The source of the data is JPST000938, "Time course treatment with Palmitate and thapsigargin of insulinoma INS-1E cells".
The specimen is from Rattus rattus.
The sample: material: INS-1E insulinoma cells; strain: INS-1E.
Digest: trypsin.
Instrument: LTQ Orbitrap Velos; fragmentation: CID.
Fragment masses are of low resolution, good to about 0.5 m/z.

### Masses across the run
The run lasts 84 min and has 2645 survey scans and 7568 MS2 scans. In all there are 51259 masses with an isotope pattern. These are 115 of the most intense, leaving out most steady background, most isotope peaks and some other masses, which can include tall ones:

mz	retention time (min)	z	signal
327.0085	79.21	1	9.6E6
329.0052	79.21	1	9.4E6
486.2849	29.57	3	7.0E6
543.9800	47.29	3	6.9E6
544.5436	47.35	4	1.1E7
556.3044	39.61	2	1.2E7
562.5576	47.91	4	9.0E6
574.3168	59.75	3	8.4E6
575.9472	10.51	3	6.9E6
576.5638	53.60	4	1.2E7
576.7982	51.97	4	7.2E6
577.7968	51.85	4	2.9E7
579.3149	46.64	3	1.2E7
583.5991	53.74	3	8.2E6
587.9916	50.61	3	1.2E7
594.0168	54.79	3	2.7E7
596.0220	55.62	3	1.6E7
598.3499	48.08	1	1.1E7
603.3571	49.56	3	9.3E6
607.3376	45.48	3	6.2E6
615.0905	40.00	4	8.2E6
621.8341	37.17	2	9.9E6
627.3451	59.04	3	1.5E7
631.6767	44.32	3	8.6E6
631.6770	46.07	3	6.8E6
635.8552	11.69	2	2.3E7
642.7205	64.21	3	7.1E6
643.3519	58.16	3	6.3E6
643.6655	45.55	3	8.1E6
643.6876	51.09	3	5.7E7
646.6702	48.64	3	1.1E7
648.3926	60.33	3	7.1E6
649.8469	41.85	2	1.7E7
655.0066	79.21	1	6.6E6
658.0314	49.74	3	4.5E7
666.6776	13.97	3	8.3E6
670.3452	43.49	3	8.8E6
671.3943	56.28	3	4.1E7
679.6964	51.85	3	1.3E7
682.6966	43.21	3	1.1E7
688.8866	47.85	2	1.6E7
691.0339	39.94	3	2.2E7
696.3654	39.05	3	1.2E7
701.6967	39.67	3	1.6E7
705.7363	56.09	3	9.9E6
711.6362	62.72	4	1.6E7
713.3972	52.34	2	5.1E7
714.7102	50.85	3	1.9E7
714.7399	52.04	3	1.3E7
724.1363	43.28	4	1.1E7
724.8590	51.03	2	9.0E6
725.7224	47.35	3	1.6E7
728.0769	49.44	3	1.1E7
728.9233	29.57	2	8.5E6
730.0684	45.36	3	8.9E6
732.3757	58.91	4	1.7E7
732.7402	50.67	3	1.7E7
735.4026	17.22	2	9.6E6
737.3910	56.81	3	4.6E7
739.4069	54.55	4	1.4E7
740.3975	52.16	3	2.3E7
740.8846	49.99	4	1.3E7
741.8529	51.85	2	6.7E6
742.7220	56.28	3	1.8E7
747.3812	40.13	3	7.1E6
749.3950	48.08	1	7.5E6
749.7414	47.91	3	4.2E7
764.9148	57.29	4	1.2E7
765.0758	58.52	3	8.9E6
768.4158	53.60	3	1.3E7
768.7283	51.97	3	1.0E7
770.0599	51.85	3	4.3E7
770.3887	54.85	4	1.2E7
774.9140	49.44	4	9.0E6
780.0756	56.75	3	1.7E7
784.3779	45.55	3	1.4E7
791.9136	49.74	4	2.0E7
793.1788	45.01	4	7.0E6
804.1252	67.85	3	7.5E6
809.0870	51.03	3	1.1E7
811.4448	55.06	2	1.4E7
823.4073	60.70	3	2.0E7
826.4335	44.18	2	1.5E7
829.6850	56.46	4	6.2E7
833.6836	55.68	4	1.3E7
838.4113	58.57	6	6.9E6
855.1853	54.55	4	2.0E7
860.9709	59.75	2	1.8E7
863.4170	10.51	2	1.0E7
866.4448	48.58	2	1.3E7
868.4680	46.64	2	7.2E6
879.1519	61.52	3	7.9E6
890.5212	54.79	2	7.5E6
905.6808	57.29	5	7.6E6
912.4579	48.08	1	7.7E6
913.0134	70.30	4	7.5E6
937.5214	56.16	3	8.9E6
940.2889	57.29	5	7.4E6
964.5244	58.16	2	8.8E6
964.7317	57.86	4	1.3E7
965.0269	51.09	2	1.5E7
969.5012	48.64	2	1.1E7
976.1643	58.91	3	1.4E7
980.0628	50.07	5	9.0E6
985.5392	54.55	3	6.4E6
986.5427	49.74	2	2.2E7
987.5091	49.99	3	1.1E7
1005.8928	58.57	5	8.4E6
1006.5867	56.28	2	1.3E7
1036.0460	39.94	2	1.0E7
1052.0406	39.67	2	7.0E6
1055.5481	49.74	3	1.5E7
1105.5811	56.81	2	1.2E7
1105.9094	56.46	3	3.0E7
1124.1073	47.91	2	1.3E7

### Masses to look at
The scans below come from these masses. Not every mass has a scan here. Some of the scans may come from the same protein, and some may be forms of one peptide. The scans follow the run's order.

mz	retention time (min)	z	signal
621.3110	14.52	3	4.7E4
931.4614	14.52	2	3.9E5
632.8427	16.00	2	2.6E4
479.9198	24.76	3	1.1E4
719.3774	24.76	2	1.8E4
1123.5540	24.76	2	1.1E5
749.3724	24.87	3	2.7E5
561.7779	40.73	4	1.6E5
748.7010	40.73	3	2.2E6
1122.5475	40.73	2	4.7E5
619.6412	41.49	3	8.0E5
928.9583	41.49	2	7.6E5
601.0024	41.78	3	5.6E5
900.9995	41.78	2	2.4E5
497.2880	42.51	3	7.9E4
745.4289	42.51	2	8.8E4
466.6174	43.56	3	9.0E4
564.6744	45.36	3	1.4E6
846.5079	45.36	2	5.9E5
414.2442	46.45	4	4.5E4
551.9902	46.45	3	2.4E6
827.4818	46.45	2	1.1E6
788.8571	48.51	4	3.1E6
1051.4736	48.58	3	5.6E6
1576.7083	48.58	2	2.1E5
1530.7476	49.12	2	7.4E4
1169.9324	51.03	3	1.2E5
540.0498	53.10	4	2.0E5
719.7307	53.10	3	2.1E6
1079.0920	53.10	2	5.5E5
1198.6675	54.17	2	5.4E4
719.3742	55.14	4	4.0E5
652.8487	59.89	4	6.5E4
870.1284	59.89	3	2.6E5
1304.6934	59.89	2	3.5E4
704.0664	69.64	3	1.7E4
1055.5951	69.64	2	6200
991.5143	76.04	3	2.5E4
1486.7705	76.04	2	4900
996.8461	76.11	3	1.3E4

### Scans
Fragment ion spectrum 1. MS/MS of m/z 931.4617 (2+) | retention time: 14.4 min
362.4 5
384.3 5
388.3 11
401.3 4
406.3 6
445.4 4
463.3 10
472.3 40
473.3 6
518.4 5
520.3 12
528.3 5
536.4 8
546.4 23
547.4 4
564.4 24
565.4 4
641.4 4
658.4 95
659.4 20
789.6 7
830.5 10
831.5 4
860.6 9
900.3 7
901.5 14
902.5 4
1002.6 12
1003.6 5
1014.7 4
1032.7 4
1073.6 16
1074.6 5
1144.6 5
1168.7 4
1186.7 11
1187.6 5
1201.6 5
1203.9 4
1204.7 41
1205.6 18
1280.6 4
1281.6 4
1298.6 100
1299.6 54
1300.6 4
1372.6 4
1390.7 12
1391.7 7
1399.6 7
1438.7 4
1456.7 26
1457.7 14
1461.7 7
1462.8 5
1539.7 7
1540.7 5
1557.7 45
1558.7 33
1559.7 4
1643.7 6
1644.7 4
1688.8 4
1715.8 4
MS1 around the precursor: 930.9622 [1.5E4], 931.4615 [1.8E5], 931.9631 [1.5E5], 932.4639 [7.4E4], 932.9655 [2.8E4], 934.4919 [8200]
Annotated peaks:
- 401.3: y3
- 472.3: y4
- 658.4: y6
- 830.5: y8
- 901.5: y9
- 1002.6: y10
- 1073.6: y11
- 1144.6: y12
- 1201.6: y13
- 1298.6: y14
- 1399.6: y15
- 1456.7: y16
- 406.3: b1
- 463.3: b2
- 564.4: b3
- 789.6: b6
- 860.6: b7
- 1032.7: b9
- 1204.7: b11
- 1390.7: b13
- 1461.7: b14
- 384.3: y3-NH3
- 528.3: y11-H2O(2+)
- 1280.6: y14-H2O
- 1281.6: y14-NH3
- 1438.7: y16-H2O
- 445.4: b2-H2O
- 546.4: b3-H2O
- 1014.7: b9-H2O
- 1186.7: b11-H2O
- 536.4: a3
- 473.3: y4 isotope
- 547.4: b3-H2O isotope
- 565.4: b3 isotope
- 659.4: y6 isotope
- 831.5: y8 isotope
- 902.5: y9 isotope
- 1003.6: y10 isotope
- 1074.6: y11 isotope
- 1187.6: b11-H2O isotope
- 1205.6: b11 isotope
- 1299.6: y14 isotope
- 1391.7: b13 isotope
- 1457.7: y16 isotope
- 1462.8: b14 isotope
Peptide: [+304.2054]-TGTPGAATAGDGEAPER
Conf.: confident, 99%
Other contenders: none
Protein: small monomeric GTPase (Rab37, D4A0G7, Rattus norvegicus)

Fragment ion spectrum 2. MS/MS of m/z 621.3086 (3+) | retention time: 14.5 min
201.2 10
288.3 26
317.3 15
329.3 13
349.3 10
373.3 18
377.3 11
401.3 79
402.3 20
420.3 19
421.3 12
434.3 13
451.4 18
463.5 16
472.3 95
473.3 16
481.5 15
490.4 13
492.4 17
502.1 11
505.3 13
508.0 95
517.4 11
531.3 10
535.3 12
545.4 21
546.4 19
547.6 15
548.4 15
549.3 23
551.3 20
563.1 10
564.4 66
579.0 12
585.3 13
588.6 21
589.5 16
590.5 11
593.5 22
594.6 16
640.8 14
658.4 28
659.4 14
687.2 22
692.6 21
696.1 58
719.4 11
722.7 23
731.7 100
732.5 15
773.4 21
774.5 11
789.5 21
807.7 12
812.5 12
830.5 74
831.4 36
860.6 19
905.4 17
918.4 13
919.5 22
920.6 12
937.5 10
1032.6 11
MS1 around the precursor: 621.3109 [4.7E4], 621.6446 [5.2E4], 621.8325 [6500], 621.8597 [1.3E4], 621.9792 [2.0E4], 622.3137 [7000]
Same neutral mass as scan 1, at another charge and at about the same time. The peaks in common include scan 1's b3, b6, b7, b9, y3, y4, y6 and y8.
Annotated peaks:
- 401.3: y3
- 472.3: y4
- 658.4: y6
- 773.4: y7
- 830.5: y8
- 451.4: y9(2+)
- 502.1: y10(2+)
- 564.4: b3
- 789.5: b6
- 860.6: b7
- 481.5: b8(2+)
- 1032.6: b9
- 545.4: b10(2+)
- 696.1: b13(2+)
- 731.7: b14(2+)
- 508.0: b9-H2O(2+)
- 402.3: y3 isotope
- 473.3: y4 isotope
- 659.4: y6 isotope
- 774.5: y7 isotope
- 831.4: y8 isotope
Peptide: [+304.2054]-TGTPGAATAGDGEAPER
Conf.: confident, 99%
Other contenders: none
Protein: small monomeric GTPase (Rab37, D4A0G7, Rattus norvegicus)

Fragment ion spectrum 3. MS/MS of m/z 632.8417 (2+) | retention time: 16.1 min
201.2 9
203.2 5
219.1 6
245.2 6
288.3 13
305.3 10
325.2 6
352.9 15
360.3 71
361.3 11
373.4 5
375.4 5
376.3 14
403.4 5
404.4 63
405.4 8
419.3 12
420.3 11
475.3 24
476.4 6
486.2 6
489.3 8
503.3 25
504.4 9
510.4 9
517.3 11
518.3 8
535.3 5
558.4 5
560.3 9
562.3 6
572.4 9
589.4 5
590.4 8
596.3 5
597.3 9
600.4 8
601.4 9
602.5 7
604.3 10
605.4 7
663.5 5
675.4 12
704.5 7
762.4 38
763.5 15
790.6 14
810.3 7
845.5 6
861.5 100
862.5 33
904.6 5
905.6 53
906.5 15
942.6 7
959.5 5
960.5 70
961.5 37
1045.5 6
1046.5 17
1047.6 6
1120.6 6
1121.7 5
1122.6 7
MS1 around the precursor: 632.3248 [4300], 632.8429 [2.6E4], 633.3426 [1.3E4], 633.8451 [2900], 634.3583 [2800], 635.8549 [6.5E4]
Annotated peaks:
- 360.3: y3
- 475.3: y4
- 604.3: y5
- 675.4: y6
- 762.4: y7
- 861.5: y8
- 404.4: b1
- 503.3: b2
- 590.4: b3
- 790.6: b5
- 905.6: b6
- 572.4: b3-H2O
- 376.3: a1
- 361.3: y3 isotope
- 405.4: b1 isotope
- 476.4: y4 isotope
- 504.4: b2 isotope
- 763.5: y7 isotope
- 862.5: y8 isotope
- 906.5: b6 isotope
Peptide: [+304.2054]-VVSAEDGQR
Conf.: confident, 99%
Other contenders: none
Protein: GTP-binding protein Rab-3D (Rab3d, Q63942, Rattus norvegicus)

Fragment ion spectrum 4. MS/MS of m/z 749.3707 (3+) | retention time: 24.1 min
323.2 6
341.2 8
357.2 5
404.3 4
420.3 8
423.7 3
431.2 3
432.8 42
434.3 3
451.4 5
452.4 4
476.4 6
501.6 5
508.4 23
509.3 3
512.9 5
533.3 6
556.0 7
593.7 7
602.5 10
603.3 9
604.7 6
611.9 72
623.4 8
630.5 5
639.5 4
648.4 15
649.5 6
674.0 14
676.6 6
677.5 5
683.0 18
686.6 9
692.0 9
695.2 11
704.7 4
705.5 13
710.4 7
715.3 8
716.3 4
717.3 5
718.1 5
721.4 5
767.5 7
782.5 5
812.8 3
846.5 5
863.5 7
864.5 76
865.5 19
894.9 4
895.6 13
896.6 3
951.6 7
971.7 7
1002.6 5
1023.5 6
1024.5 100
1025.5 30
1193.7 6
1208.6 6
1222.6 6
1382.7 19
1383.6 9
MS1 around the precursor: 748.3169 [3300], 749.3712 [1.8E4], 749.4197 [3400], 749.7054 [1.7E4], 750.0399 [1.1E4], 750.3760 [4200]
Annotated peaks:
- 451.4: y1
- 508.4: y2
- 623.4: y3
- 710.4: y4
- 767.5: y5
- 864.5: y6
- 432.8: y6(2+)
- 951.6: y7
- 476.4: y7(2+)
- 1222.6: y10
- 611.9: y10(2+)
- 676.6: y11(2+)
- 782.5: b4
- 895.6: b5
- 1024.5: b6
- 1208.6: b8
- 648.4: b9(2+)
- 1382.7: b10
- 692.0: b10(2+)
- 434.3: y1-NH3
- 846.5: y6-H2O
- 683.0: b10-H2O(2+)
- 509.3: y2 isotope
- 865.5: y6 isotope
- 896.6: b5 isotope
- 1025.5: b6 isotope
- 1383.6: b10 isotope
Peptide: [+304.2054]-M[+15.9949]NESLEPSSSPGSN[+0.9840]GK[+304.2054]
Conf.: confident, 98%
Other contenders: none
Protein: GTP-binding protein Rab-3D (Rab3d, Q63942, Rattus norvegicus)

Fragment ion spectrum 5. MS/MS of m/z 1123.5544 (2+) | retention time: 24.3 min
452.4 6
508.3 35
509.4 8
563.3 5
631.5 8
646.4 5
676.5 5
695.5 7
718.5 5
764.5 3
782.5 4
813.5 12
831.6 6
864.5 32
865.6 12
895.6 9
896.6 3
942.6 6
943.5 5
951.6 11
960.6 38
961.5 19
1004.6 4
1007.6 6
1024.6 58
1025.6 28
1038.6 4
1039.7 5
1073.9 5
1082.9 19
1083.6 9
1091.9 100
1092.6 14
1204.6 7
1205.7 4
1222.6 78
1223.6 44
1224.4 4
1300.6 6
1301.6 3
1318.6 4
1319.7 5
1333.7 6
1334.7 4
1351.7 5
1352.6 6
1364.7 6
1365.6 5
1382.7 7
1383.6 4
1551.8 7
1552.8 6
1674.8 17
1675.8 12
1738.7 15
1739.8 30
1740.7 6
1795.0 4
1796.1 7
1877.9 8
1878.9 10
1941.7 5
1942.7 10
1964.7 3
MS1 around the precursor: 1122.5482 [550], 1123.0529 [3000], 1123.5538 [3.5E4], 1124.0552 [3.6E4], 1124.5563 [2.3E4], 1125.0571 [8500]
The same neutral mass as scan 4, at another charge and at about the same time. Shared peaks include that scan's b5, b6, b10, y2, y6, y7, y10 and y11(2+).
Annotated peaks:
- 508.3: y2
- 864.5: y6
- 951.6: y7
- 1038.6: y8
- 563.3: y9(2+)
- 1222.6: y10
- 1351.7: y11
- 676.5: y11(2+)
- 1551.8: y13
- 1795.0: y15
- 452.4: b1
- 695.5: b3
- 782.5: b4
- 895.6: b5
- 1024.6: b6
- 1382.7: b10
- 1738.7: b14
- 1796.1: b15
- 1204.6: y10-H2O
- 1333.7: y11-H2O
- 764.5: b4-H2O
- 1007.6: b6-NH3
- 1364.7: b10-H2O
- 509.4: y2 isotope
- 865.6: y6 isotope
- 896.6: b5 isotope
- 1025.6: b6 isotope
- 1223.6: y10 isotope
- 1383.6: b10 isotope
- 1552.8: y13 isotope
Peptide: [+304.2054]-M[+15.9949]NESLEPSSSPGSN[+0.9840]GK[+304.2054]
Conf.: confident, 98%
Other contenders: none
Protein: GTP-binding protein Rab-3D (Rab3d, Q63942, Rattus norvegicus)

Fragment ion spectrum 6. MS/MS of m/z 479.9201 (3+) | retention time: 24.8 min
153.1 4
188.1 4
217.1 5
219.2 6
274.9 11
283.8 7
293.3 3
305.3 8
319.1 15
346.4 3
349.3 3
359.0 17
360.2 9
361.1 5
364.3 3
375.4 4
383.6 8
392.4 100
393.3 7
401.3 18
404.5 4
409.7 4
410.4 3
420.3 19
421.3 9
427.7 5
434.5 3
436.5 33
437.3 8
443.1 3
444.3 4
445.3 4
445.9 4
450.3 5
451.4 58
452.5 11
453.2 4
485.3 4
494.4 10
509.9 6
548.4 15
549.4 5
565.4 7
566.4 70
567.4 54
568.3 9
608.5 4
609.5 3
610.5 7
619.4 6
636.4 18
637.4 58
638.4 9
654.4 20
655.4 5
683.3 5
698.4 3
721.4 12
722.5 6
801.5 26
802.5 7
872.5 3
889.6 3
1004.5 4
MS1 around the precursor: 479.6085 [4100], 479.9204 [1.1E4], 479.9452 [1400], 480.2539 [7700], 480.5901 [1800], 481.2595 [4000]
Annotated peaks:
- 451.4: y1
- 566.4: y2
- 637.4: y3
- 436.5: y5(2+)
- 509.9: y6(2+)
- 420.3: b1
- 654.4: b3
- 801.5: b4
- 401.3: b4(2+)
- 872.5: b5
- 494.4: b6(2+)
- 548.4: y2-H2O
- 619.4: y3-H2O
- 636.4: b3-H2O
- 392.4: b4-H2O(2+) or a1
- 452.5: y1 isotope
- 549.4: y2-H2O isotope
- 638.4: y3 isotope
- 655.4: b3 isotope
- 802.5: b4 isotope
Peptide: [+304.2054]-DFSM[+15.9949]ADK[+304.2054]
Conf.: confident, 99%
Other contenders: none
Protein: Coatomer subunit beta' (Copb2, O35142, Rattus norvegicus)

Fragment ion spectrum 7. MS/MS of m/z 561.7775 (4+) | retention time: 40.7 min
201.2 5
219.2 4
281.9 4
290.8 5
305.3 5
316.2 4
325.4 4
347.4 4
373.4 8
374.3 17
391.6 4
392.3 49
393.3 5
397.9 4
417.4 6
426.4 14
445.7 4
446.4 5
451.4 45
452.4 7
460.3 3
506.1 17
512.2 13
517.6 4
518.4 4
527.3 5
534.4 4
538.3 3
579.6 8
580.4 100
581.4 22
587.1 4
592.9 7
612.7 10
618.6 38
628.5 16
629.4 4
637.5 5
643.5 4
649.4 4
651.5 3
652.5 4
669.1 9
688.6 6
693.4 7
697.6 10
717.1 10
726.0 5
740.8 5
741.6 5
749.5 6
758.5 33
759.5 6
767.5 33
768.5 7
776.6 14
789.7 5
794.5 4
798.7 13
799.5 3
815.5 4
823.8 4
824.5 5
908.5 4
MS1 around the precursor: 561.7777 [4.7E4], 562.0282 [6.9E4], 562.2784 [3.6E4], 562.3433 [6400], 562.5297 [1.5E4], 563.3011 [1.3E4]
Annotated peaks:
- 451.4: y1
- 580.4: y2
- 693.4: y3
- 794.5: y4
- 669.1: y8(2+)
- 697.6: y9(2+)
- 798.7: y11(2+)
- 392.3: b1
- 649.4: b3
- 426.4: b5(2+)
- 908.5: b6
- 717.1: b10-H2O(2+)
- 767.5: b11-H2O(2+)
- 776.6: b11(2+) or y4-H2O
- 393.3: b1 isotope
- 452.4: y1 isotope
- 581.4: y2 isotope
Peptide: [+304.2054]-SPC[+57.0215]DSGYSYETIEK[+304.2054]
Conf.: confident, 99%
Other contenders: none
Protein: Microtubule-associated protein 1B (Map1b, P15205, Rattus norvegicus)

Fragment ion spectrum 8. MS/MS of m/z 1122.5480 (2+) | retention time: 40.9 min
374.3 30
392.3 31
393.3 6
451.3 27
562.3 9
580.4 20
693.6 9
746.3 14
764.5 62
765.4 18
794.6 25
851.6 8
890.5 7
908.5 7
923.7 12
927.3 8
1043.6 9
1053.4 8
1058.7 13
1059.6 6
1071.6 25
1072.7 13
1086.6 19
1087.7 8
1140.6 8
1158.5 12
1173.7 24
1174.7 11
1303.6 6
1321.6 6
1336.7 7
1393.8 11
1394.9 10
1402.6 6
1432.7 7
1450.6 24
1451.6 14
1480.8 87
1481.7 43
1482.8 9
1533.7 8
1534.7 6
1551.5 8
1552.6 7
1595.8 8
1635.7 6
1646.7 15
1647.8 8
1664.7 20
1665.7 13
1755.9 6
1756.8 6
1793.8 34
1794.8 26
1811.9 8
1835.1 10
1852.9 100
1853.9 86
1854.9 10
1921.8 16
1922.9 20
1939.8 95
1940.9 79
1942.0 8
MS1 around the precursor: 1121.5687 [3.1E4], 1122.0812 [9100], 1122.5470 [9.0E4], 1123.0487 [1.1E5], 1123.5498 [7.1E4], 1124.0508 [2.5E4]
Same neutral mass as scan 7, in a different charge state and at about the same time. Shared peaks include scan 7's b1, b6, y1, y2, y3 and y4.
Annotated peaks:
- 451.3: y1
- 580.4: y2
- 693.6: y3
- 794.6: y4
- 923.7: y5
- 1086.6: y6
- 1173.7: y7
- 1336.7: y8
- 1393.8: y9
- 1480.8: y10
- 1595.8: y11
- 1755.9: y12
- 1852.9: y13
- 392.3: b1
- 764.5: b4
- 851.6: b5
- 908.5: b6
- 1071.6: b7
- 1158.5: b8
- 1321.6: b9
- 1450.6: b10
- 1664.7: b12
- 1793.8: b13
- 562.3: y2-H2O
- 746.3: b4-H2O
- 890.5: b6-H2O
- 1053.4: b7-H2O
- 1140.6: b8-H2O
- 1303.6: b9-H2O
- 1432.7: b10-H2O
- 1533.7: b11-H2O
- 1646.7: b12-H2O
- 393.3: b1 isotope
- 765.4: b4 isotope
- 1072.7: b7 isotope
- 1087.7: y6 isotope
- 1174.7: y7 isotope
- 1394.9: y9 isotope
- 1451.6: b10 isotope
- 1481.7: y10 isotope
- 1534.7: b11-H2O isotope
- 1647.8: b12-H2O isotope
- 1665.7: b12 isotope
- 1756.8: y12 isotope
- 1794.8: b13 isotope
- 1853.9: y13 isotope
Peptide: [+304.2054]-SPC[+57.0215]DSGYSYETIEK[+304.2054]
Conf.: confident, 99%
Other contenders: none
Protein: Microtubule-associated protein 1B (Map1b, P15205, Rattus norvegicus)

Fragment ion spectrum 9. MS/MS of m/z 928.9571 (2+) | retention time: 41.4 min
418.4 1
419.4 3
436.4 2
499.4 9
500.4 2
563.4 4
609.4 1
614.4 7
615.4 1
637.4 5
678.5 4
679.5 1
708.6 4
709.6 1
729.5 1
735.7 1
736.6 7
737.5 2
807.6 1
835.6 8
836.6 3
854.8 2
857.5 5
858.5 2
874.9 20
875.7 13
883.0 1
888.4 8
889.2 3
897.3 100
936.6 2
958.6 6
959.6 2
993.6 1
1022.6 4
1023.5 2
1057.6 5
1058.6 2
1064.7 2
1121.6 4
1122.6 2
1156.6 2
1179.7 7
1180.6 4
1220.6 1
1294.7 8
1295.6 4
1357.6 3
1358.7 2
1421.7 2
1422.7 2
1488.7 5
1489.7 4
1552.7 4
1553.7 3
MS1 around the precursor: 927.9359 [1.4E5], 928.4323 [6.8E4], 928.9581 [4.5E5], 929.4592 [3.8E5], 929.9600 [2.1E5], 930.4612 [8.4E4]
Annotated peaks:
- 563.4: y4
- 678.5: y5
- 1022.6: y9
- 1121.6: y10
- 419.4: b1
- 637.4: b2
- 736.6: b3
- 835.6: b4
- 936.6: b5
- 993.6: b6
- 1064.7: b7
- 1179.7: b8
- 1294.7: b9
- 1552.7: b11-NH3
- 708.6: a3
- 679.5: y5 isotope
- 737.5: b3 isotope
- 836.6: b4 isotope
- 1023.5: y9 isotope
- 1122.6: y10 isotope
- 1180.6: b8 isotope
- 1295.6: b9 isotope
- 1553.7: b11-NH3 isotope
Peptide: [+304.2054]-NW[+31.9898]VVTGADDM[+15.9949]QIR
Conf.: probable, 90%
Other contenders: none
Protein: Coatomer subunit beta' (Copb2, O35142, Rattus norvegicus)

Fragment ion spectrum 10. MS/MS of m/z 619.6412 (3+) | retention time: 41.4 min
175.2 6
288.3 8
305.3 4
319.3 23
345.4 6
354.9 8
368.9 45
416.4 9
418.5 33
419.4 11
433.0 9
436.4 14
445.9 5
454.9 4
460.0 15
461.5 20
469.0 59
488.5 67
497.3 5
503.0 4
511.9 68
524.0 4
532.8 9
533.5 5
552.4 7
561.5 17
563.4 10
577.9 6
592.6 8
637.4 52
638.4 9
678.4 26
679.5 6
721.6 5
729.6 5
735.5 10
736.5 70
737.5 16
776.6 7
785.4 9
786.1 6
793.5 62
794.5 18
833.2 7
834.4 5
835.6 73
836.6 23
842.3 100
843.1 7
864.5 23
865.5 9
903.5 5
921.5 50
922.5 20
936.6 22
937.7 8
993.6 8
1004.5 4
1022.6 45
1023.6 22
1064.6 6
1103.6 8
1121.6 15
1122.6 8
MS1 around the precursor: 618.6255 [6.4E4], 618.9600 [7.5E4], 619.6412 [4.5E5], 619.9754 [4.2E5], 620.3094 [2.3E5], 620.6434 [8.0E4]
The same neutral mass as scan 9, at another charge and at about the same time. Recurring here: that scan's b4, b5, b6, b7, y4, y5, y9 and y10.
Annotated peaks:
- 175.2: y1
- 288.3: y2
- 416.4: y3
- 563.4: y4
- 678.4: y5
- 793.5: y6
- 864.5: y7
- 433.0: y7(2+)
- 921.5: y8
- 461.5: y8(2+)
- 1022.6: y9
- 511.9: y9(2+)
- 1121.6: y10
- 561.5: y10(2+)
- 637.4: b2
- 319.3: b2(2+)
- 736.5: b3
- 368.9: b3(2+)
- 835.6: b4
- 418.5: b4(2+)
- 936.6: b5
- 469.0: b5(2+)
- 993.6: b6
- 497.3: b6(2+)
- 1064.6: b7
- 532.8: b7(2+)
- 721.6: b10(2+)
- 785.4: b11(2+)
- 842.3: b12(2+)
- 903.5: y8-H2O
- 1004.5: y9-H2O
- 503.0: y9-H2O(2+)
- 1103.6: y10-H2O
- 552.4: y10-H2O(2+)
- 488.5: b6-H2O(2+)
- 524.0: b7-H2O(2+)
- 776.6: b11-H2O(2+)
- 833.2: b12-H2O(2+)
- 638.4: b2 isotope
- 679.5: y5 isotope
- 737.5: b3 isotope
- 794.5: y6 isotope
- 836.6: b4 isotope
- 865.5: y7 isotope
- 922.5: y8 isotope
- 937.7: b5 isotope
- 1023.6: y9 isotope
- 1122.6: y10 isotope
Peptide: [+304.2054]-NW[+31.9898]VVTGADDM[+15.9949]QIR
Conf.: probable, 90%
Other contenders: none
Protein: Coatomer subunit beta' (Copb2, O35142, Rattus norvegicus)

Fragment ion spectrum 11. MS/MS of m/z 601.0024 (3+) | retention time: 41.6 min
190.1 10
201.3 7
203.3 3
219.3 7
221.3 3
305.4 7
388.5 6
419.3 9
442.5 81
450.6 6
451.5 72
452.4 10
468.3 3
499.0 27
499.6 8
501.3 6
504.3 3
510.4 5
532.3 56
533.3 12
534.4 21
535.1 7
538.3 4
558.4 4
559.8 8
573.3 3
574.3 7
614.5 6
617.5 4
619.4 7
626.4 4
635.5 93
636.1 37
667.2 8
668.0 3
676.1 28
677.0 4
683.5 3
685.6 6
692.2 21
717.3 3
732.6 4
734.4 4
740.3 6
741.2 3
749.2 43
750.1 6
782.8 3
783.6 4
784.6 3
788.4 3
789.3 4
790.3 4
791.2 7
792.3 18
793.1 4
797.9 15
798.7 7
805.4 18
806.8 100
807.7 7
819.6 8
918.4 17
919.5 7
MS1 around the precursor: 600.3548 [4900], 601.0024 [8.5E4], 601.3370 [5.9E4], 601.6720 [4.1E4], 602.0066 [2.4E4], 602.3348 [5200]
Annotated peaks:
- 451.5: y1
- 442.5: y2(2+)
- 499.0: y3(2+)
- 534.4: y4(2+)
- 635.5: y6(2+)
- 692.2: y7(2+)
- 749.2: y8(2+)
- 806.8: y9(2+)
- 190.1: b1
- 419.3: b3
- 532.3: b4
- 619.4: b5
- 734.4: b6
- 805.4: b7
- 918.4: b8
- 676.1: b9(2+)
- 667.2: b9-H2O(2+)
- 452.4: y1 isotope
- 533.3: b4 isotope
- 919.5: b8 isotope
Peptide: [+42.0106]-M[+15.9949]DNLSDALK[+304.2054]K[+304.2054]
Conf.: confident, 99%
Other contenders: none
Protein: Rap1 GTPase-GDP dissociation stimulator 1 (Rap1gds1, A0A0G2K1D2, Rattus norvegicus)

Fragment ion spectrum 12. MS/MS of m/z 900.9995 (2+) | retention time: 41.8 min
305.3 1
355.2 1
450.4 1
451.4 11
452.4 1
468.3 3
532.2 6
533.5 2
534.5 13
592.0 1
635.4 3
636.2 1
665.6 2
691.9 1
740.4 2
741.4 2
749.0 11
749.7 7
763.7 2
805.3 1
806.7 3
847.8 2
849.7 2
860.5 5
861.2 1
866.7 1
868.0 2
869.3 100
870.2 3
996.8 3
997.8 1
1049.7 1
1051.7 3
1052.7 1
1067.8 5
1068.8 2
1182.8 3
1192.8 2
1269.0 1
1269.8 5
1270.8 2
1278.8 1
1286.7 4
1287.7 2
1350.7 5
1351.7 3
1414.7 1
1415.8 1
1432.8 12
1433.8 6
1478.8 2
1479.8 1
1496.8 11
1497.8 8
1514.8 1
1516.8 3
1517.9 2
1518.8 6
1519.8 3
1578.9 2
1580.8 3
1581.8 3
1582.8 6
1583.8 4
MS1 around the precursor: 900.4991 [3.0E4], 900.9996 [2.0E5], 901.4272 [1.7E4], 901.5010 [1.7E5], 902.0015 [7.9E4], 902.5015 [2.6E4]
The same neutral mass as scan 11, at another charge and at about the same time. Recurring here: that scan's b4, y1, y6(2+), y8(2+) and y9(2+).
Annotated peaks:
- 451.4: y1
- 996.8: y3
- 1067.8: y4
- 1182.8: y5
- 1269.8: y6
- 635.4: y6(2+)
- 1496.8: y8
- 749.0: y8(2+)
- 806.7: y9(2+)
- 532.2: b4
- 1350.7: b9
- 452.4: y1 isotope
- 997.8: y3 isotope
- 1068.8: y4 isotope
- 1270.8: y6 isotope
- 1351.7: b9 isotope
- 1497.8: y8 isotope
Peptide: [+42.0106]-M[+15.9949]DNLSDALK[+304.2054]K[+304.2054]
Conf.: confident, 99%
Other contenders: none
Protein: Rap1 GTPase-GDP dissociation stimulator 1 (Rap1gds1, A0A0G2K1D2, Rattus norvegicus)

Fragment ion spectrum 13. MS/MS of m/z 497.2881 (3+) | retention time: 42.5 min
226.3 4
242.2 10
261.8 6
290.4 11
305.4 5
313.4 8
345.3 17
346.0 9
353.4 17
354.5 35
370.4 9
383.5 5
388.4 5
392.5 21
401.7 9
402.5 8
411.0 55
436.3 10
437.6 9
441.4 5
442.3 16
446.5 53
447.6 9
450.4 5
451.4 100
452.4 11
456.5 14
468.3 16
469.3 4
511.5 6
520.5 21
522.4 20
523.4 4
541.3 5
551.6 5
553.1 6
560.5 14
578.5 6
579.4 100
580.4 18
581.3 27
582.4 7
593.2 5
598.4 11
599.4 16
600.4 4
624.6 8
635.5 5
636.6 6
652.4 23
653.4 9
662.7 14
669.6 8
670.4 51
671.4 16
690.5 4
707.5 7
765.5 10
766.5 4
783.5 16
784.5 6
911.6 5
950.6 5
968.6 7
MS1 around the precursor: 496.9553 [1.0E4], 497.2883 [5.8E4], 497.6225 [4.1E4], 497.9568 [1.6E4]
Annotated peaks:
- 451.4: y1
- 522.4: y2
- 261.8: y2(2+)
- 579.4: y3
- 290.4: y3(2+)
- 707.5: y4
- 354.5: y4(2+)
- 411.0: y5(2+)
- 446.5: y6(2+)
- 560.5: y8(2+)
- 624.6: y9(2+)
- 599.4: b5
- 670.4: b6
- 783.5: b7
- 392.5: b7(2+)
- 911.6: b8
- 456.5: b8(2+)
- 968.6: b9
- 520.5: b10(2+)
- 690.5: y4-NH3
- 468.3: b4-H2O
- 581.3: b5-H2O
- 652.4: b6-H2O
- 765.5: b7-H2O
- 950.6: b9-H2O
- 511.5: b10-H2O(2+)
- 452.4: y1 isotope
- 523.4: y2 isotope
- 580.4: y3 isotope
- 600.4: b5 isotope
- 653.4: b6-H2O isotope
- 671.4: b6 isotope
- 784.5: b7 isotope
Peptide: ELQDLALQGAK[+304.2054]
Conf.: confident, 99%
Other contenders: none
Protein: Chromogranin-A (Chga, P10354, Rattus norvegicus)

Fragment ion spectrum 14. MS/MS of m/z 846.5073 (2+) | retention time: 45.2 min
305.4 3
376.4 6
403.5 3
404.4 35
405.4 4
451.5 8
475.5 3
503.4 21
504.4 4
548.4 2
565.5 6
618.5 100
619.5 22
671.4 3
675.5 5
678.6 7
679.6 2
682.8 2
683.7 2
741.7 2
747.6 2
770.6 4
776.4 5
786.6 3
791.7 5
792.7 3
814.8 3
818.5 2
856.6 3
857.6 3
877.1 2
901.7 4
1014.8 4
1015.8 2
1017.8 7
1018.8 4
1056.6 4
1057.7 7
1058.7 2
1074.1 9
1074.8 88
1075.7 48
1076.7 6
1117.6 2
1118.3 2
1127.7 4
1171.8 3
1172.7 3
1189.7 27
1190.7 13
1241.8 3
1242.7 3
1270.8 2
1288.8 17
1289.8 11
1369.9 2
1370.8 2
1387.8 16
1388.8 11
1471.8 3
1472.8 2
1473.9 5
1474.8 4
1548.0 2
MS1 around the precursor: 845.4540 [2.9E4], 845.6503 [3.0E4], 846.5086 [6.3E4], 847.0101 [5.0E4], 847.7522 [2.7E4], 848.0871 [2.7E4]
Annotated peaks:
- 451.5: y1
- 565.5: y2
- 678.6: y3
- 791.7: y4
- 1017.8: y6
- 1074.8: y7
- 1189.7: y8
- 1288.8: y9
- 404.4: b1
- 503.4: b2
- 618.5: b3
- 675.5: b4
- 901.7: b6
- 1014.8: b7
- 1127.7: b8
- 1241.8: b9
- 548.4: y2-NH3
- 1057.7: y7-NH3
- 1171.8: y8-H2O
- 1172.7: y8-NH3
- 1270.8: y9-H2O
- 376.4: a1
- 475.5: a2
- 405.4: b1 isotope
- 504.4: b2 isotope
- 619.5: b3 isotope
- 679.6: y3 isotope
- 792.7: y4 isotope
- 1015.8: b7 isotope
- 1018.8: y6 isotope
- 1058.7: y7-NH3 isotope
- 1075.7: y7 isotope
- 1190.7: y8 isotope
- 1242.7: b9 isotope
- 1289.8: y9 isotope
Peptide: [+304.2054]-VVN[+0.9840]GPEILNK[+304.2054]
Conf.: confident, 99%
Other contenders: none
Protein: Vesicle-fusing ATPase (Nsf, Q9QUL6, Rattus norvegicus)

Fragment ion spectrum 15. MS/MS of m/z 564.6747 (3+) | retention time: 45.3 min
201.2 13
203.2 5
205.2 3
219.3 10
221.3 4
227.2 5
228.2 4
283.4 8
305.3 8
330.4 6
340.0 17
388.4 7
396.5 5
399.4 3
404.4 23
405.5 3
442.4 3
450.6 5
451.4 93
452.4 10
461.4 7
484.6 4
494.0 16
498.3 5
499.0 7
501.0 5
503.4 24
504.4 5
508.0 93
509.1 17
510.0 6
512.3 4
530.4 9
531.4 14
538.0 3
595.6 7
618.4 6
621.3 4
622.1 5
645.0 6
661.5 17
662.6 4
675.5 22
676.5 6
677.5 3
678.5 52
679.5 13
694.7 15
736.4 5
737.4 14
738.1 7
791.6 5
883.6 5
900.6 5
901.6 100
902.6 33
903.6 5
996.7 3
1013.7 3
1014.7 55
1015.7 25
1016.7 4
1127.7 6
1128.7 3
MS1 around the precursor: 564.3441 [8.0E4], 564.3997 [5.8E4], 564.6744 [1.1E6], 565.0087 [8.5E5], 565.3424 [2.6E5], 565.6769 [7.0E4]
Same neutral mass as scan 14, in a different charge state and at about the same time. Shared peaks include scan 14's b3, b4, b6, b7, b8, y1, y3 and y4.
Annotated peaks:
- 451.4: y1
- 283.4: y2(2+)
- 678.5: y3
- 340.0: y3(2+)
- 791.6: y4
- 396.5: y4(2+)
- 538.0: y7(2+)
- 595.6: y8(2+)
- 645.0: y9(2+)
- 404.4: b1
- 503.4: b2
- 618.4: b3
- 675.5: b4
- 901.6: b6
- 1014.7: b7
- 508.0: b7(2+)
- 1127.7: b8
- 661.5: y3-NH3
- 883.6: b6-H2O
- 996.7: b7-H2O
- 405.5: b1 isotope
- 452.4: y1 isotope
- 504.4: b2 isotope
- 662.6: y3-NH3 isotope
- 676.5: b4 isotope
- 679.5: y3 isotope
- 902.6: b6 isotope
- 1015.7: b7 isotope
- 1128.7: b8 isotope
Peptide: [+304.2054]-VVN[+0.9840]GPEILNK[+304.2054]
Conf.: confident, 98%
Other contenders: none
Protein: Vesicle-fusing ATPase (Nsf, Q9QUL6, Rattus norvegicus)

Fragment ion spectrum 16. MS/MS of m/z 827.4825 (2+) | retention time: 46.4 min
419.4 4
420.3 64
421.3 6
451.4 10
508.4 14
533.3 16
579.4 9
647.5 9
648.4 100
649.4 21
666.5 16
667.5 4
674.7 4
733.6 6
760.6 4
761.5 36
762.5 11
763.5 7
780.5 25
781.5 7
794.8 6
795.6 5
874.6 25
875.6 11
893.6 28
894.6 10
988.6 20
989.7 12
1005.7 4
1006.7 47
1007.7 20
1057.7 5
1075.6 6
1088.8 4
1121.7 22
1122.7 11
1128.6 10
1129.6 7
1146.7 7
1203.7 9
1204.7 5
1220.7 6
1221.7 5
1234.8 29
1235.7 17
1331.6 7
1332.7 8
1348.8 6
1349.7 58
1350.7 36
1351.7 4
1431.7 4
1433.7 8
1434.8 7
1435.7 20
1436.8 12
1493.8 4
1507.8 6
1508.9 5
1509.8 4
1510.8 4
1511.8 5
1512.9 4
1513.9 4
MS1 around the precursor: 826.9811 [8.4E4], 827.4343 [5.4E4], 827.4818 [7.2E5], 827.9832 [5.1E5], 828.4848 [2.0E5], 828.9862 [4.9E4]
Annotated peaks:
- 451.4: y1
- 508.4: y2
- 579.4: y3
- 666.5: y4
- 780.5: y5
- 893.6: y6
- 1006.7: y7
- 1121.7: y8
- 1234.8: y9
- 420.3: b1
- 533.3: b2
- 648.4: b3
- 761.5: b4
- 874.6: b5
- 988.6: b6
- 1075.6: b7
- 1146.7: b8
- 1203.7: b9
- 1057.7: b7-H2O
- 1128.6: b8-H2O
- 733.6: a4
- 421.3: b1 isotope
- 667.5: y4 isotope
- 781.5: y5 isotope
- 894.6: y6 isotope
- 1007.7: y7 isotope
- 1122.7: y8 isotope
- 1204.7: b9 isotope
- 1235.7: y9 isotope
Peptide: [+304.2054]-DIDILNSAGK[+304.2054]
Conf.: confident, 99%
Other contenders: none
Protein: SWI/SNF related, matrix associated, actin dependent regulator of chromatin, subfamily a, member 5 (Smarca5, A0A8I5ZQQ5, Rattus norvegicus)

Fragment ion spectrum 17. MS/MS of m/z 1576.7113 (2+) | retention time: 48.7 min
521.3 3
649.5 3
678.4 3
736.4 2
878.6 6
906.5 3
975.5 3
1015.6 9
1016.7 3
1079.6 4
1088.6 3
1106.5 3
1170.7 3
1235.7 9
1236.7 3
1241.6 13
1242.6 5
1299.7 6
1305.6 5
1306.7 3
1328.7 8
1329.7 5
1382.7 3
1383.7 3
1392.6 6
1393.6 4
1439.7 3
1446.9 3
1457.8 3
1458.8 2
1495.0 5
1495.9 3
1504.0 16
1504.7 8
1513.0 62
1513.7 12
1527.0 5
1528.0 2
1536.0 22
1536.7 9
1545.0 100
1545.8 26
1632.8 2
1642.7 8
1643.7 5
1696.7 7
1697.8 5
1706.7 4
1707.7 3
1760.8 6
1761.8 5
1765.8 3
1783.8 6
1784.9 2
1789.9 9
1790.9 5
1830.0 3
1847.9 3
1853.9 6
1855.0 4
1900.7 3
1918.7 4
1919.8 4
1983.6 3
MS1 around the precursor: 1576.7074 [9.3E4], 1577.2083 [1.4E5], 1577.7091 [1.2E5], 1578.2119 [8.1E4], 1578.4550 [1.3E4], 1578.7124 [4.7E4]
Annotated peaks:
- 1079.6: y9
- 1305.6: y11
- 1392.6: y12
- 1706.7: y15
- 1853.9: y16
- 521.3: b2
- 649.5: b3
- 736.4: b4
- 1170.7: b8
- 1299.7: b9
- 1446.9: b10
- 1760.8: b13
- 1847.9: b14
- 1241.6: b20(2+)
- 1504.7: y13-NH3
- 1632.8: y14-NH3
- 1830.0: b14-H2O
- 1306.7: y11 isotope
- 1393.6: y12 isotope
- 1707.7: y15 isotope
- 1761.8: b13 isotope
- 1855.0: y16 isotope
Peptide: [+304.2054]-SEQSSM[+15.9949]SIEFGQESPEHSLAM[+15.9949]DFSR
Conf.: probable, 90%
Other contenders: none
Protein: Microtubule-associated protein 1B (Map1b, P15205, Rattus norvegicus)

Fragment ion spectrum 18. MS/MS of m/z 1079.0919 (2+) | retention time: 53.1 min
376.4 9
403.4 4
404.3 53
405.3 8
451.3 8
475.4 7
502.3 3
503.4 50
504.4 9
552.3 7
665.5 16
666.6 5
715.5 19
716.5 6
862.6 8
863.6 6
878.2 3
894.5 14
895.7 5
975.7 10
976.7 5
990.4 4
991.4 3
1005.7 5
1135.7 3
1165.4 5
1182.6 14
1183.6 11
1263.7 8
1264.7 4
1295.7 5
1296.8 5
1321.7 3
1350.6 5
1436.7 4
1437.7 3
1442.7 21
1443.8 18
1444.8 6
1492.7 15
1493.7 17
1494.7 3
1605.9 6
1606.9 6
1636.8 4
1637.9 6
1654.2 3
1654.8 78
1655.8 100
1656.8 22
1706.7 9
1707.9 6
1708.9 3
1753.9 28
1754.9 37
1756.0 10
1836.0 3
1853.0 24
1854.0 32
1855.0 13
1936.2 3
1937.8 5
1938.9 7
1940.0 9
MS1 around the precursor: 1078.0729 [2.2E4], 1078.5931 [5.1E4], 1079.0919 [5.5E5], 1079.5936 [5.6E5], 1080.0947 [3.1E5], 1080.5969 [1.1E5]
Annotated peaks:
- 451.3: y1
- 552.3: y2
- 665.5: y3
- 894.5: y6
- 1182.6: y8
- 1295.7: y9
- 1442.7: y10
- 1654.8: y12
- 1753.9: y13
- 404.3: b1
- 503.4: b2
- 715.5: b4
- 862.6: b5
- 975.7: b6
- 1135.7: b7
- 1263.7: b8
- 1492.7: b11
- 1605.9: b12
- 1005.7: y7-NH3
- 1636.8: y12-H2O
- 1637.9: y12-NH3
- 376.4: a1
- 475.4: a2
- 405.3: b1 isotope
- 504.4: b2 isotope
- 666.6: y3 isotope
- 716.5: b4 isotope
- 895.7: y6 isotope
- 976.7: b6 isotope
- 1183.6: y8 isotope
- 1264.7: b8 isotope
- 1443.8: y10 isotope
- 1493.7: b11 isotope
- 1606.9: b12 isotope
- 1655.8: y12 isotope
- 1754.9: y13 isotope
Peptide: [+304.2054]-VVPDFIC[+57.0215]QGGDITK[+304.2054]
Conf.: confident, 99%
Other contenders: none
Protein: E3 SUMO-protein ligase RanBP2 (Ranbp2, A0A8I5YC36, Rattus norvegicus)

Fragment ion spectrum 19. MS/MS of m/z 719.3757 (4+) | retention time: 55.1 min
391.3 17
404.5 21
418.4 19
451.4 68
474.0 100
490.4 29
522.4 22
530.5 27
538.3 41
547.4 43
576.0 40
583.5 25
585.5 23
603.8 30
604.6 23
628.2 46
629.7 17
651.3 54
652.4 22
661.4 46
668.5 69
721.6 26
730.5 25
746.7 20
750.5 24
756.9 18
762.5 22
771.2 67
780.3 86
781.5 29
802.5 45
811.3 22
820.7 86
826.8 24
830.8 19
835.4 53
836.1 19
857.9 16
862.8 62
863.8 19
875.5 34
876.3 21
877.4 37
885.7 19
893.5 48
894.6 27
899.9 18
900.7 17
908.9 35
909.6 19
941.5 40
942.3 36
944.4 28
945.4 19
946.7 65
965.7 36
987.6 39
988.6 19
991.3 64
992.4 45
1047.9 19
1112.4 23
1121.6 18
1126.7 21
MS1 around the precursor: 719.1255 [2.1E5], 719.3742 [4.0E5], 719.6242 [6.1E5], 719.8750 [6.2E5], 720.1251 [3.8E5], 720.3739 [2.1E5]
Annotated peaks: none
Peptide: no confident match

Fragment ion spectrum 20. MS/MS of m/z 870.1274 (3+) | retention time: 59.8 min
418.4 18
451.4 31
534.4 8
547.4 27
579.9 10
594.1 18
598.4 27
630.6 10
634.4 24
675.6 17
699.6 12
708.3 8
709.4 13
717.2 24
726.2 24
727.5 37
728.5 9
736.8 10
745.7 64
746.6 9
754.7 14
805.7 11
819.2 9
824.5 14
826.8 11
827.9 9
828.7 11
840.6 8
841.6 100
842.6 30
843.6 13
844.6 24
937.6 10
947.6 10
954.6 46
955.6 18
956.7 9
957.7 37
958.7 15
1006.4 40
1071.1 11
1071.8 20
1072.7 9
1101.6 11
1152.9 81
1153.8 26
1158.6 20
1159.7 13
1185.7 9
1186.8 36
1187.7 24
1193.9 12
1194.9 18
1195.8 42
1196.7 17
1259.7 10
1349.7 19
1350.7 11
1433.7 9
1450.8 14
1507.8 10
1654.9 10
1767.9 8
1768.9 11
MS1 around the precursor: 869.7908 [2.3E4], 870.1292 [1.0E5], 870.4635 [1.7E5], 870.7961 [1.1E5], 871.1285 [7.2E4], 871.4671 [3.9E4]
Annotated peaks:
- 451.4: y1
- 598.4: y2
- 727.5: y3
- 841.6: y4
- 954.6: y5
- 1101.6: y6
- 1158.6: y7
- 579.9: y7(2+)
- 1259.7: y8
- 630.6: y8(2+)
- 826.8: y11(2+)
- 418.4: b1
- 547.4: b2
- 634.4: b3
- 844.6: b5
- 957.7: b6
- 1071.8: b7
- 1186.8: b8
- 594.1: b8(2+)
- 1349.7: b9
- 675.6: b9(2+)
- 1450.8: b10
- 726.2: b10(2+)
- 1507.8: b11
- 754.7: b11(2+)
- 1654.9: b12
- 1767.9: b13
- 1006.4: b15(2+)
- 709.4: y3-H2O
- 824.5: y4-NH3
- 937.6: y5-NH3
- 717.2: b10-H2O(2+)
- 745.7: b11-H2O(2+)
- 819.2: b12-H2O(2+)
- 728.5: y3 isotope
- 842.6: y4 isotope
- 955.6: y5 isotope
- 958.7: b6 isotope
- 1072.7: b7 isotope
- 1159.7: y7 isotope
- 1187.7: b8 isotope
- 1350.7: b9 isotope
- 1768.9: b13 isotope
Peptide: [+304.2054]-IESPLLNDYTGFLNEM[+15.9949]K[+304.2054]
Conf.: confident, 99%
Other contenders: none
Protein: RCG28380 (rCG_28380, A6KTY7, Rattus norvegicus)

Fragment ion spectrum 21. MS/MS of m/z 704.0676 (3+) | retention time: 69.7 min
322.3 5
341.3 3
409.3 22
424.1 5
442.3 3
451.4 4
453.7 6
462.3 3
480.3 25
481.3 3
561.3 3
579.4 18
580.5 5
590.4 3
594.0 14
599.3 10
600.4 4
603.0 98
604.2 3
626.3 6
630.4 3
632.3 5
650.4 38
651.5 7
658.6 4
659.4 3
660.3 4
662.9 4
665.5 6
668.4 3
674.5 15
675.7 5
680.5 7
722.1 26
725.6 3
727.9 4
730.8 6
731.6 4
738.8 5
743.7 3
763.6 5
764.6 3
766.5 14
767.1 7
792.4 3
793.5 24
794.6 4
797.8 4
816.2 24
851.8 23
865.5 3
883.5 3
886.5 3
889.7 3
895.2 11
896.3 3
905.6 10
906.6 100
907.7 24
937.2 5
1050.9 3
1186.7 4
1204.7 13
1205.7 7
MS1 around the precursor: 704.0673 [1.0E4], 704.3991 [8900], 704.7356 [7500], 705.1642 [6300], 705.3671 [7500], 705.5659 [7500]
Annotated peaks:
- 322.3: y2
- 409.3: y3
- 480.3: y4
- 579.4: y5
- 650.4: y6
- 763.6: y7
- 1204.7: y11
- 603.0: y11(2+)
- 680.5: b3
- 793.5: b4
- 906.6: b5
- 674.5: b9(2+)
- 766.5: b11(2+)
- 816.2: b12(2+)
- 851.8: b13(2+)
- 895.2: b14(2+)
- 462.3: y4-H2O
- 594.0: y11-H2O(2+)
- 722.1: b10-H2O(2+)
- 580.5: y5 isotope
- 651.5: y6 isotope
- 764.6: y7 isotope
- 794.6: b4 isotope
- 907.7: b5 isotope
- 1205.7: y11 isotope
Peptide: [+304.2054]-FLDLIPQDTLAVASFR
Conf.: confident, 99%
Other contenders: none
Protein: Serine/threonine-protein kinase ATR (Atr, D3Z822, Rattus norvegicus)

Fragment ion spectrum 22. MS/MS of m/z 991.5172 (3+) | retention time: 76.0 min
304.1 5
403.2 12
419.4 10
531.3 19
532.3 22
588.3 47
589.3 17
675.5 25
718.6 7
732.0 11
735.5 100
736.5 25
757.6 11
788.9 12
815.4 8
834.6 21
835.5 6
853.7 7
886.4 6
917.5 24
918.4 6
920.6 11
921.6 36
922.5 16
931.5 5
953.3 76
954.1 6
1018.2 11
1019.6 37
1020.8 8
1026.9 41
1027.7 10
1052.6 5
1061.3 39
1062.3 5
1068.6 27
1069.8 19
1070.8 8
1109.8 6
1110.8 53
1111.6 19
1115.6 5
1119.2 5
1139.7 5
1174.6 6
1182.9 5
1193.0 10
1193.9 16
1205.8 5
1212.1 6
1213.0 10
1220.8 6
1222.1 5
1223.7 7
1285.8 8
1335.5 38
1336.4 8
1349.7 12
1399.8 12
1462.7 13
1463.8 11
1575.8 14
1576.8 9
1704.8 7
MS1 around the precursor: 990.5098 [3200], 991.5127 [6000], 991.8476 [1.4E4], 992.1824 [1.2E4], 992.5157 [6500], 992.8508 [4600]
Annotated peaks:
- 304.1: y2
- 403.2: y3
- 531.3: y4
- 588.3: y5
- 735.5: y6
- 834.6: y7
- 921.6: y8
- 1068.6: y9
- 1139.7: y10
- 419.4: b1
- 532.3: b2
- 757.6: b4
- 920.6: b5
- 1019.6: b6
- 1220.8: b8
- 1349.7: b9
- 675.5: b9(2+)
- 1462.7: b10
- 732.0: b10(2+)
- 1575.8: b11
- 788.9: b11(2+)
- 1704.8: b12
- 917.5: b13(2+)
- 953.3: b14(2+)
- 1193.0: b18(2+)
- 1285.8: b20(2+)
- 1335.5: b21(2+)
- 1399.8: b22(2+)
- 1061.3: b16-H2O(2+)
- 1110.8: b17-H2O(2+)
- 1026.9: b15(2+) or y18(2+)
- 589.3: y5 isotope
- 736.5: y6 isotope
- 835.5: y7 isotope
- 922.5: y8 isotope
- 1020.8: b6 isotope
- 1069.8: y9 isotope
- 1463.8: b10 isotope
- 1576.8: b11 isotope
Peptide: [+304.2054]-NLPQYVSNELLEEAFSVFGQVER
Conf.: confident, 99%
Other contenders: none
Protein: Non-POU domain-containing octamer-binding protein (Nono, Q5FVM4, Rattus norvegicus)

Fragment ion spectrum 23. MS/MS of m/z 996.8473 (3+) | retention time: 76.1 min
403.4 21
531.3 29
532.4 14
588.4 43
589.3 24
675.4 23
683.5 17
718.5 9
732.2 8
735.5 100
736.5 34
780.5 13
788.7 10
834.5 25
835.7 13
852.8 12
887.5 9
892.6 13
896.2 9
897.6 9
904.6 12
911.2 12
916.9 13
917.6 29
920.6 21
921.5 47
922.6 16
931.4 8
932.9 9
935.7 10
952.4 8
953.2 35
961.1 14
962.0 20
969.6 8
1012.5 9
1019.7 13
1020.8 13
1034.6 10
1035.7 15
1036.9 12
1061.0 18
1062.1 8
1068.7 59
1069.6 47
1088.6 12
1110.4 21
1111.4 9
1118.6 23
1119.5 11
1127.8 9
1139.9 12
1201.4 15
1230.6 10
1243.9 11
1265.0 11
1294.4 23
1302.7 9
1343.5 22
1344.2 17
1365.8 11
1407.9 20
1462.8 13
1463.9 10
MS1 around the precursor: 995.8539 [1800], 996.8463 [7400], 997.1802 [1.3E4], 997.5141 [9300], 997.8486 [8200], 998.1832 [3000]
Annotated peaks: none
Peptide: no confident match

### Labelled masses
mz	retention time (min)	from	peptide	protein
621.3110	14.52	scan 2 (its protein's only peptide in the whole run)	[+304.2054]-TGTPGAATAGDGEAPER	Rab37 (rests on one peptide)
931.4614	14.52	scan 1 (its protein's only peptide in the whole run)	[+304.2054]-TGTPGAATAGDGEAPER	Rab37 (rests on one peptide)
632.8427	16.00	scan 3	[+304.2054]-VVSAEDGQR	Rab3d
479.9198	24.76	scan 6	[+304.2054]-DFSM[+15.9949]ADK[+304.2054]	Copb2
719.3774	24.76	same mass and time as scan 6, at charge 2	[+304.2054]-DFSM[+15.9949]ADK[+304.2054]	Copb2
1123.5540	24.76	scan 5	[+304.2054]-M[+15.9949]NESLEPSSSPGSN[+0.9840]GK[+304.2054]	Rab3d
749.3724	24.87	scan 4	[+304.2054]-M[+15.9949]NESLEPSSSPGSN[+0.9840]GK[+304.2054]	Rab3d
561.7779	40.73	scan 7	[+304.2054]-SPC[+57.0215]DSGYSYETIEK[+304.2054]	Map1b
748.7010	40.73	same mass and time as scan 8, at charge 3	[+304.2054]-SPC[+57.0215]DSGYSYETIEK[+304.2054]	Map1b
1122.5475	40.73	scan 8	[+304.2054]-SPC[+57.0215]DSGYSYETIEK[+304.2054]	Map1b
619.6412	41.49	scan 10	[+304.2054]-NW[+31.9898]VVTGADDM[+15.9949]QIR	Copb2
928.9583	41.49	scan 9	[+304.2054]-NW[+31.9898]VVTGADDM[+15.9949]QIR	Copb2
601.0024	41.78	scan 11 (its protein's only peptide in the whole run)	[+42.0106]-M[+15.9949]DNLSDALK[+304.2054]K[+304.2054]	Rap1gds1 (rests on one peptide)
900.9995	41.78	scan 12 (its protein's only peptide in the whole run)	[+42.0106]-M[+15.9949]DNLSDALK[+304.2054]K[+304.2054]	Rap1gds1 (rests on one peptide)
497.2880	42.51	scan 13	ELQDLALQGAK[+304.2054]	Chga
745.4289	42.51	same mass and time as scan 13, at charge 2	ELQDLALQGAK[+304.2054]	Chga
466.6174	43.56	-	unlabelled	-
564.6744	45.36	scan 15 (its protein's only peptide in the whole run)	[+304.2054]-VVN[+0.9840]GPEILNK[+304.2054]	Nsf (rests on one peptide)
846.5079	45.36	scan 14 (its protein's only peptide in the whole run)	[+304.2054]-VVN[+0.9840]GPEILNK[+304.2054]	Nsf (rests on one peptide)
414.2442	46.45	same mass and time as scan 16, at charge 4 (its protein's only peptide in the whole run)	[+304.2054]-DIDILNSAGK[+304.2054]	Smarca5 (rests on one peptide)
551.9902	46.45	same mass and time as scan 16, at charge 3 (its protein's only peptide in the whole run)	[+304.2054]-DIDILNSAGK[+304.2054]	Smarca5 (rests on one peptide)
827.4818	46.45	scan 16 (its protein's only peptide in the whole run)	[+304.2054]-DIDILNSAGK[+304.2054]	Smarca5 (rests on one peptide)
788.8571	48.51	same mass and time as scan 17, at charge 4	[+304.2054]-SEQSSM[+15.9949]SIEFGQESPEHSLAM[+15.9949]DFSR	Map1b
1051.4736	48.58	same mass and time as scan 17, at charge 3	[+304.2054]-SEQSSM[+15.9949]SIEFGQESPEHSLAM[+15.9949]DFSR	Map1b
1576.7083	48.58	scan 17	[+304.2054]-SEQSSM[+15.9949]SIEFGQESPEHSLAM[+15.9949]DFSR	Map1b
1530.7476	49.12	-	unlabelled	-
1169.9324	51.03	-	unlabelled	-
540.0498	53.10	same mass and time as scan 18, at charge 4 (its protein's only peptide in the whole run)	[+304.2054]-VVPDFIC[+57.0215]QGGDITK[+304.2054]	Ranbp2 (rests on one peptide)
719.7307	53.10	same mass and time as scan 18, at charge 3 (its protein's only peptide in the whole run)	[+304.2054]-VVPDFIC[+57.0215]QGGDITK[+304.2054]	Ranbp2 (rests on one peptide)
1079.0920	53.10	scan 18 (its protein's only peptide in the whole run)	[+304.2054]-VVPDFIC[+57.0215]QGGDITK[+304.2054]	Ranbp2 (rests on one peptide)
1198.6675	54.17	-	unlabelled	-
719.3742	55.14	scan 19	unlabelled	-
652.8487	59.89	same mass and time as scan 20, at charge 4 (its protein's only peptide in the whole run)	[+304.2054]-IESPLLNDYTGFLNEM[+15.9949]K[+304.2054]	RCG28380 (A6KTY7) (rests on one peptide)
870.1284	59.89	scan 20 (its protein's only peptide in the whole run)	[+304.2054]-IESPLLNDYTGFLNEM[+15.9949]K[+304.2054]	RCG28380 (A6KTY7) (rests on one peptide)
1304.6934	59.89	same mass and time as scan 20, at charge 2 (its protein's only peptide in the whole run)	[+304.2054]-IESPLLNDYTGFLNEM[+15.9949]K[+304.2054]	RCG28380 (A6KTY7) (rests on one peptide)
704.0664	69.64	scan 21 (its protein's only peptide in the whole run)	[+304.2054]-FLDLIPQDTLAVASFR	Atr (rests on one peptide)
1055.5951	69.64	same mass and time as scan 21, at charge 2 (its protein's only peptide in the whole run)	[+304.2054]-FLDLIPQDTLAVASFR	Atr (rests on one peptide)
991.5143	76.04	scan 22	[+304.2054]-NLPQYVSNELLEEAFSVFGQVER	Nono
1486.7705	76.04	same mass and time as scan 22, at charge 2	[+304.2054]-NLPQYVSNELLEEAFSVFGQVER	Nono
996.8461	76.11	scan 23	unlabelled	-

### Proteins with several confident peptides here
- Scans 3, 4 and 5: 2 peptides of GTP-binding protein Rab-3D (Rab3d, Q63942, Rattus norvegicus). These scans cover residues 144-152 and 187-202 of its 219 residues.
- Scans 6, 9 and 10: 2 peptides of Coatomer subunit beta' (Copb2, O35142, Rattus norvegicus). These scans cover residues 70-82 and 602-608 of its 905 residues.
- Scans 7, 8 and 17: 2 peptides of Microtubule-associated protein 1B (Map1b, P15205, Rattus norvegicus). These scans cover residues 1633-1657 and 1908-1921 of its 2461 residues.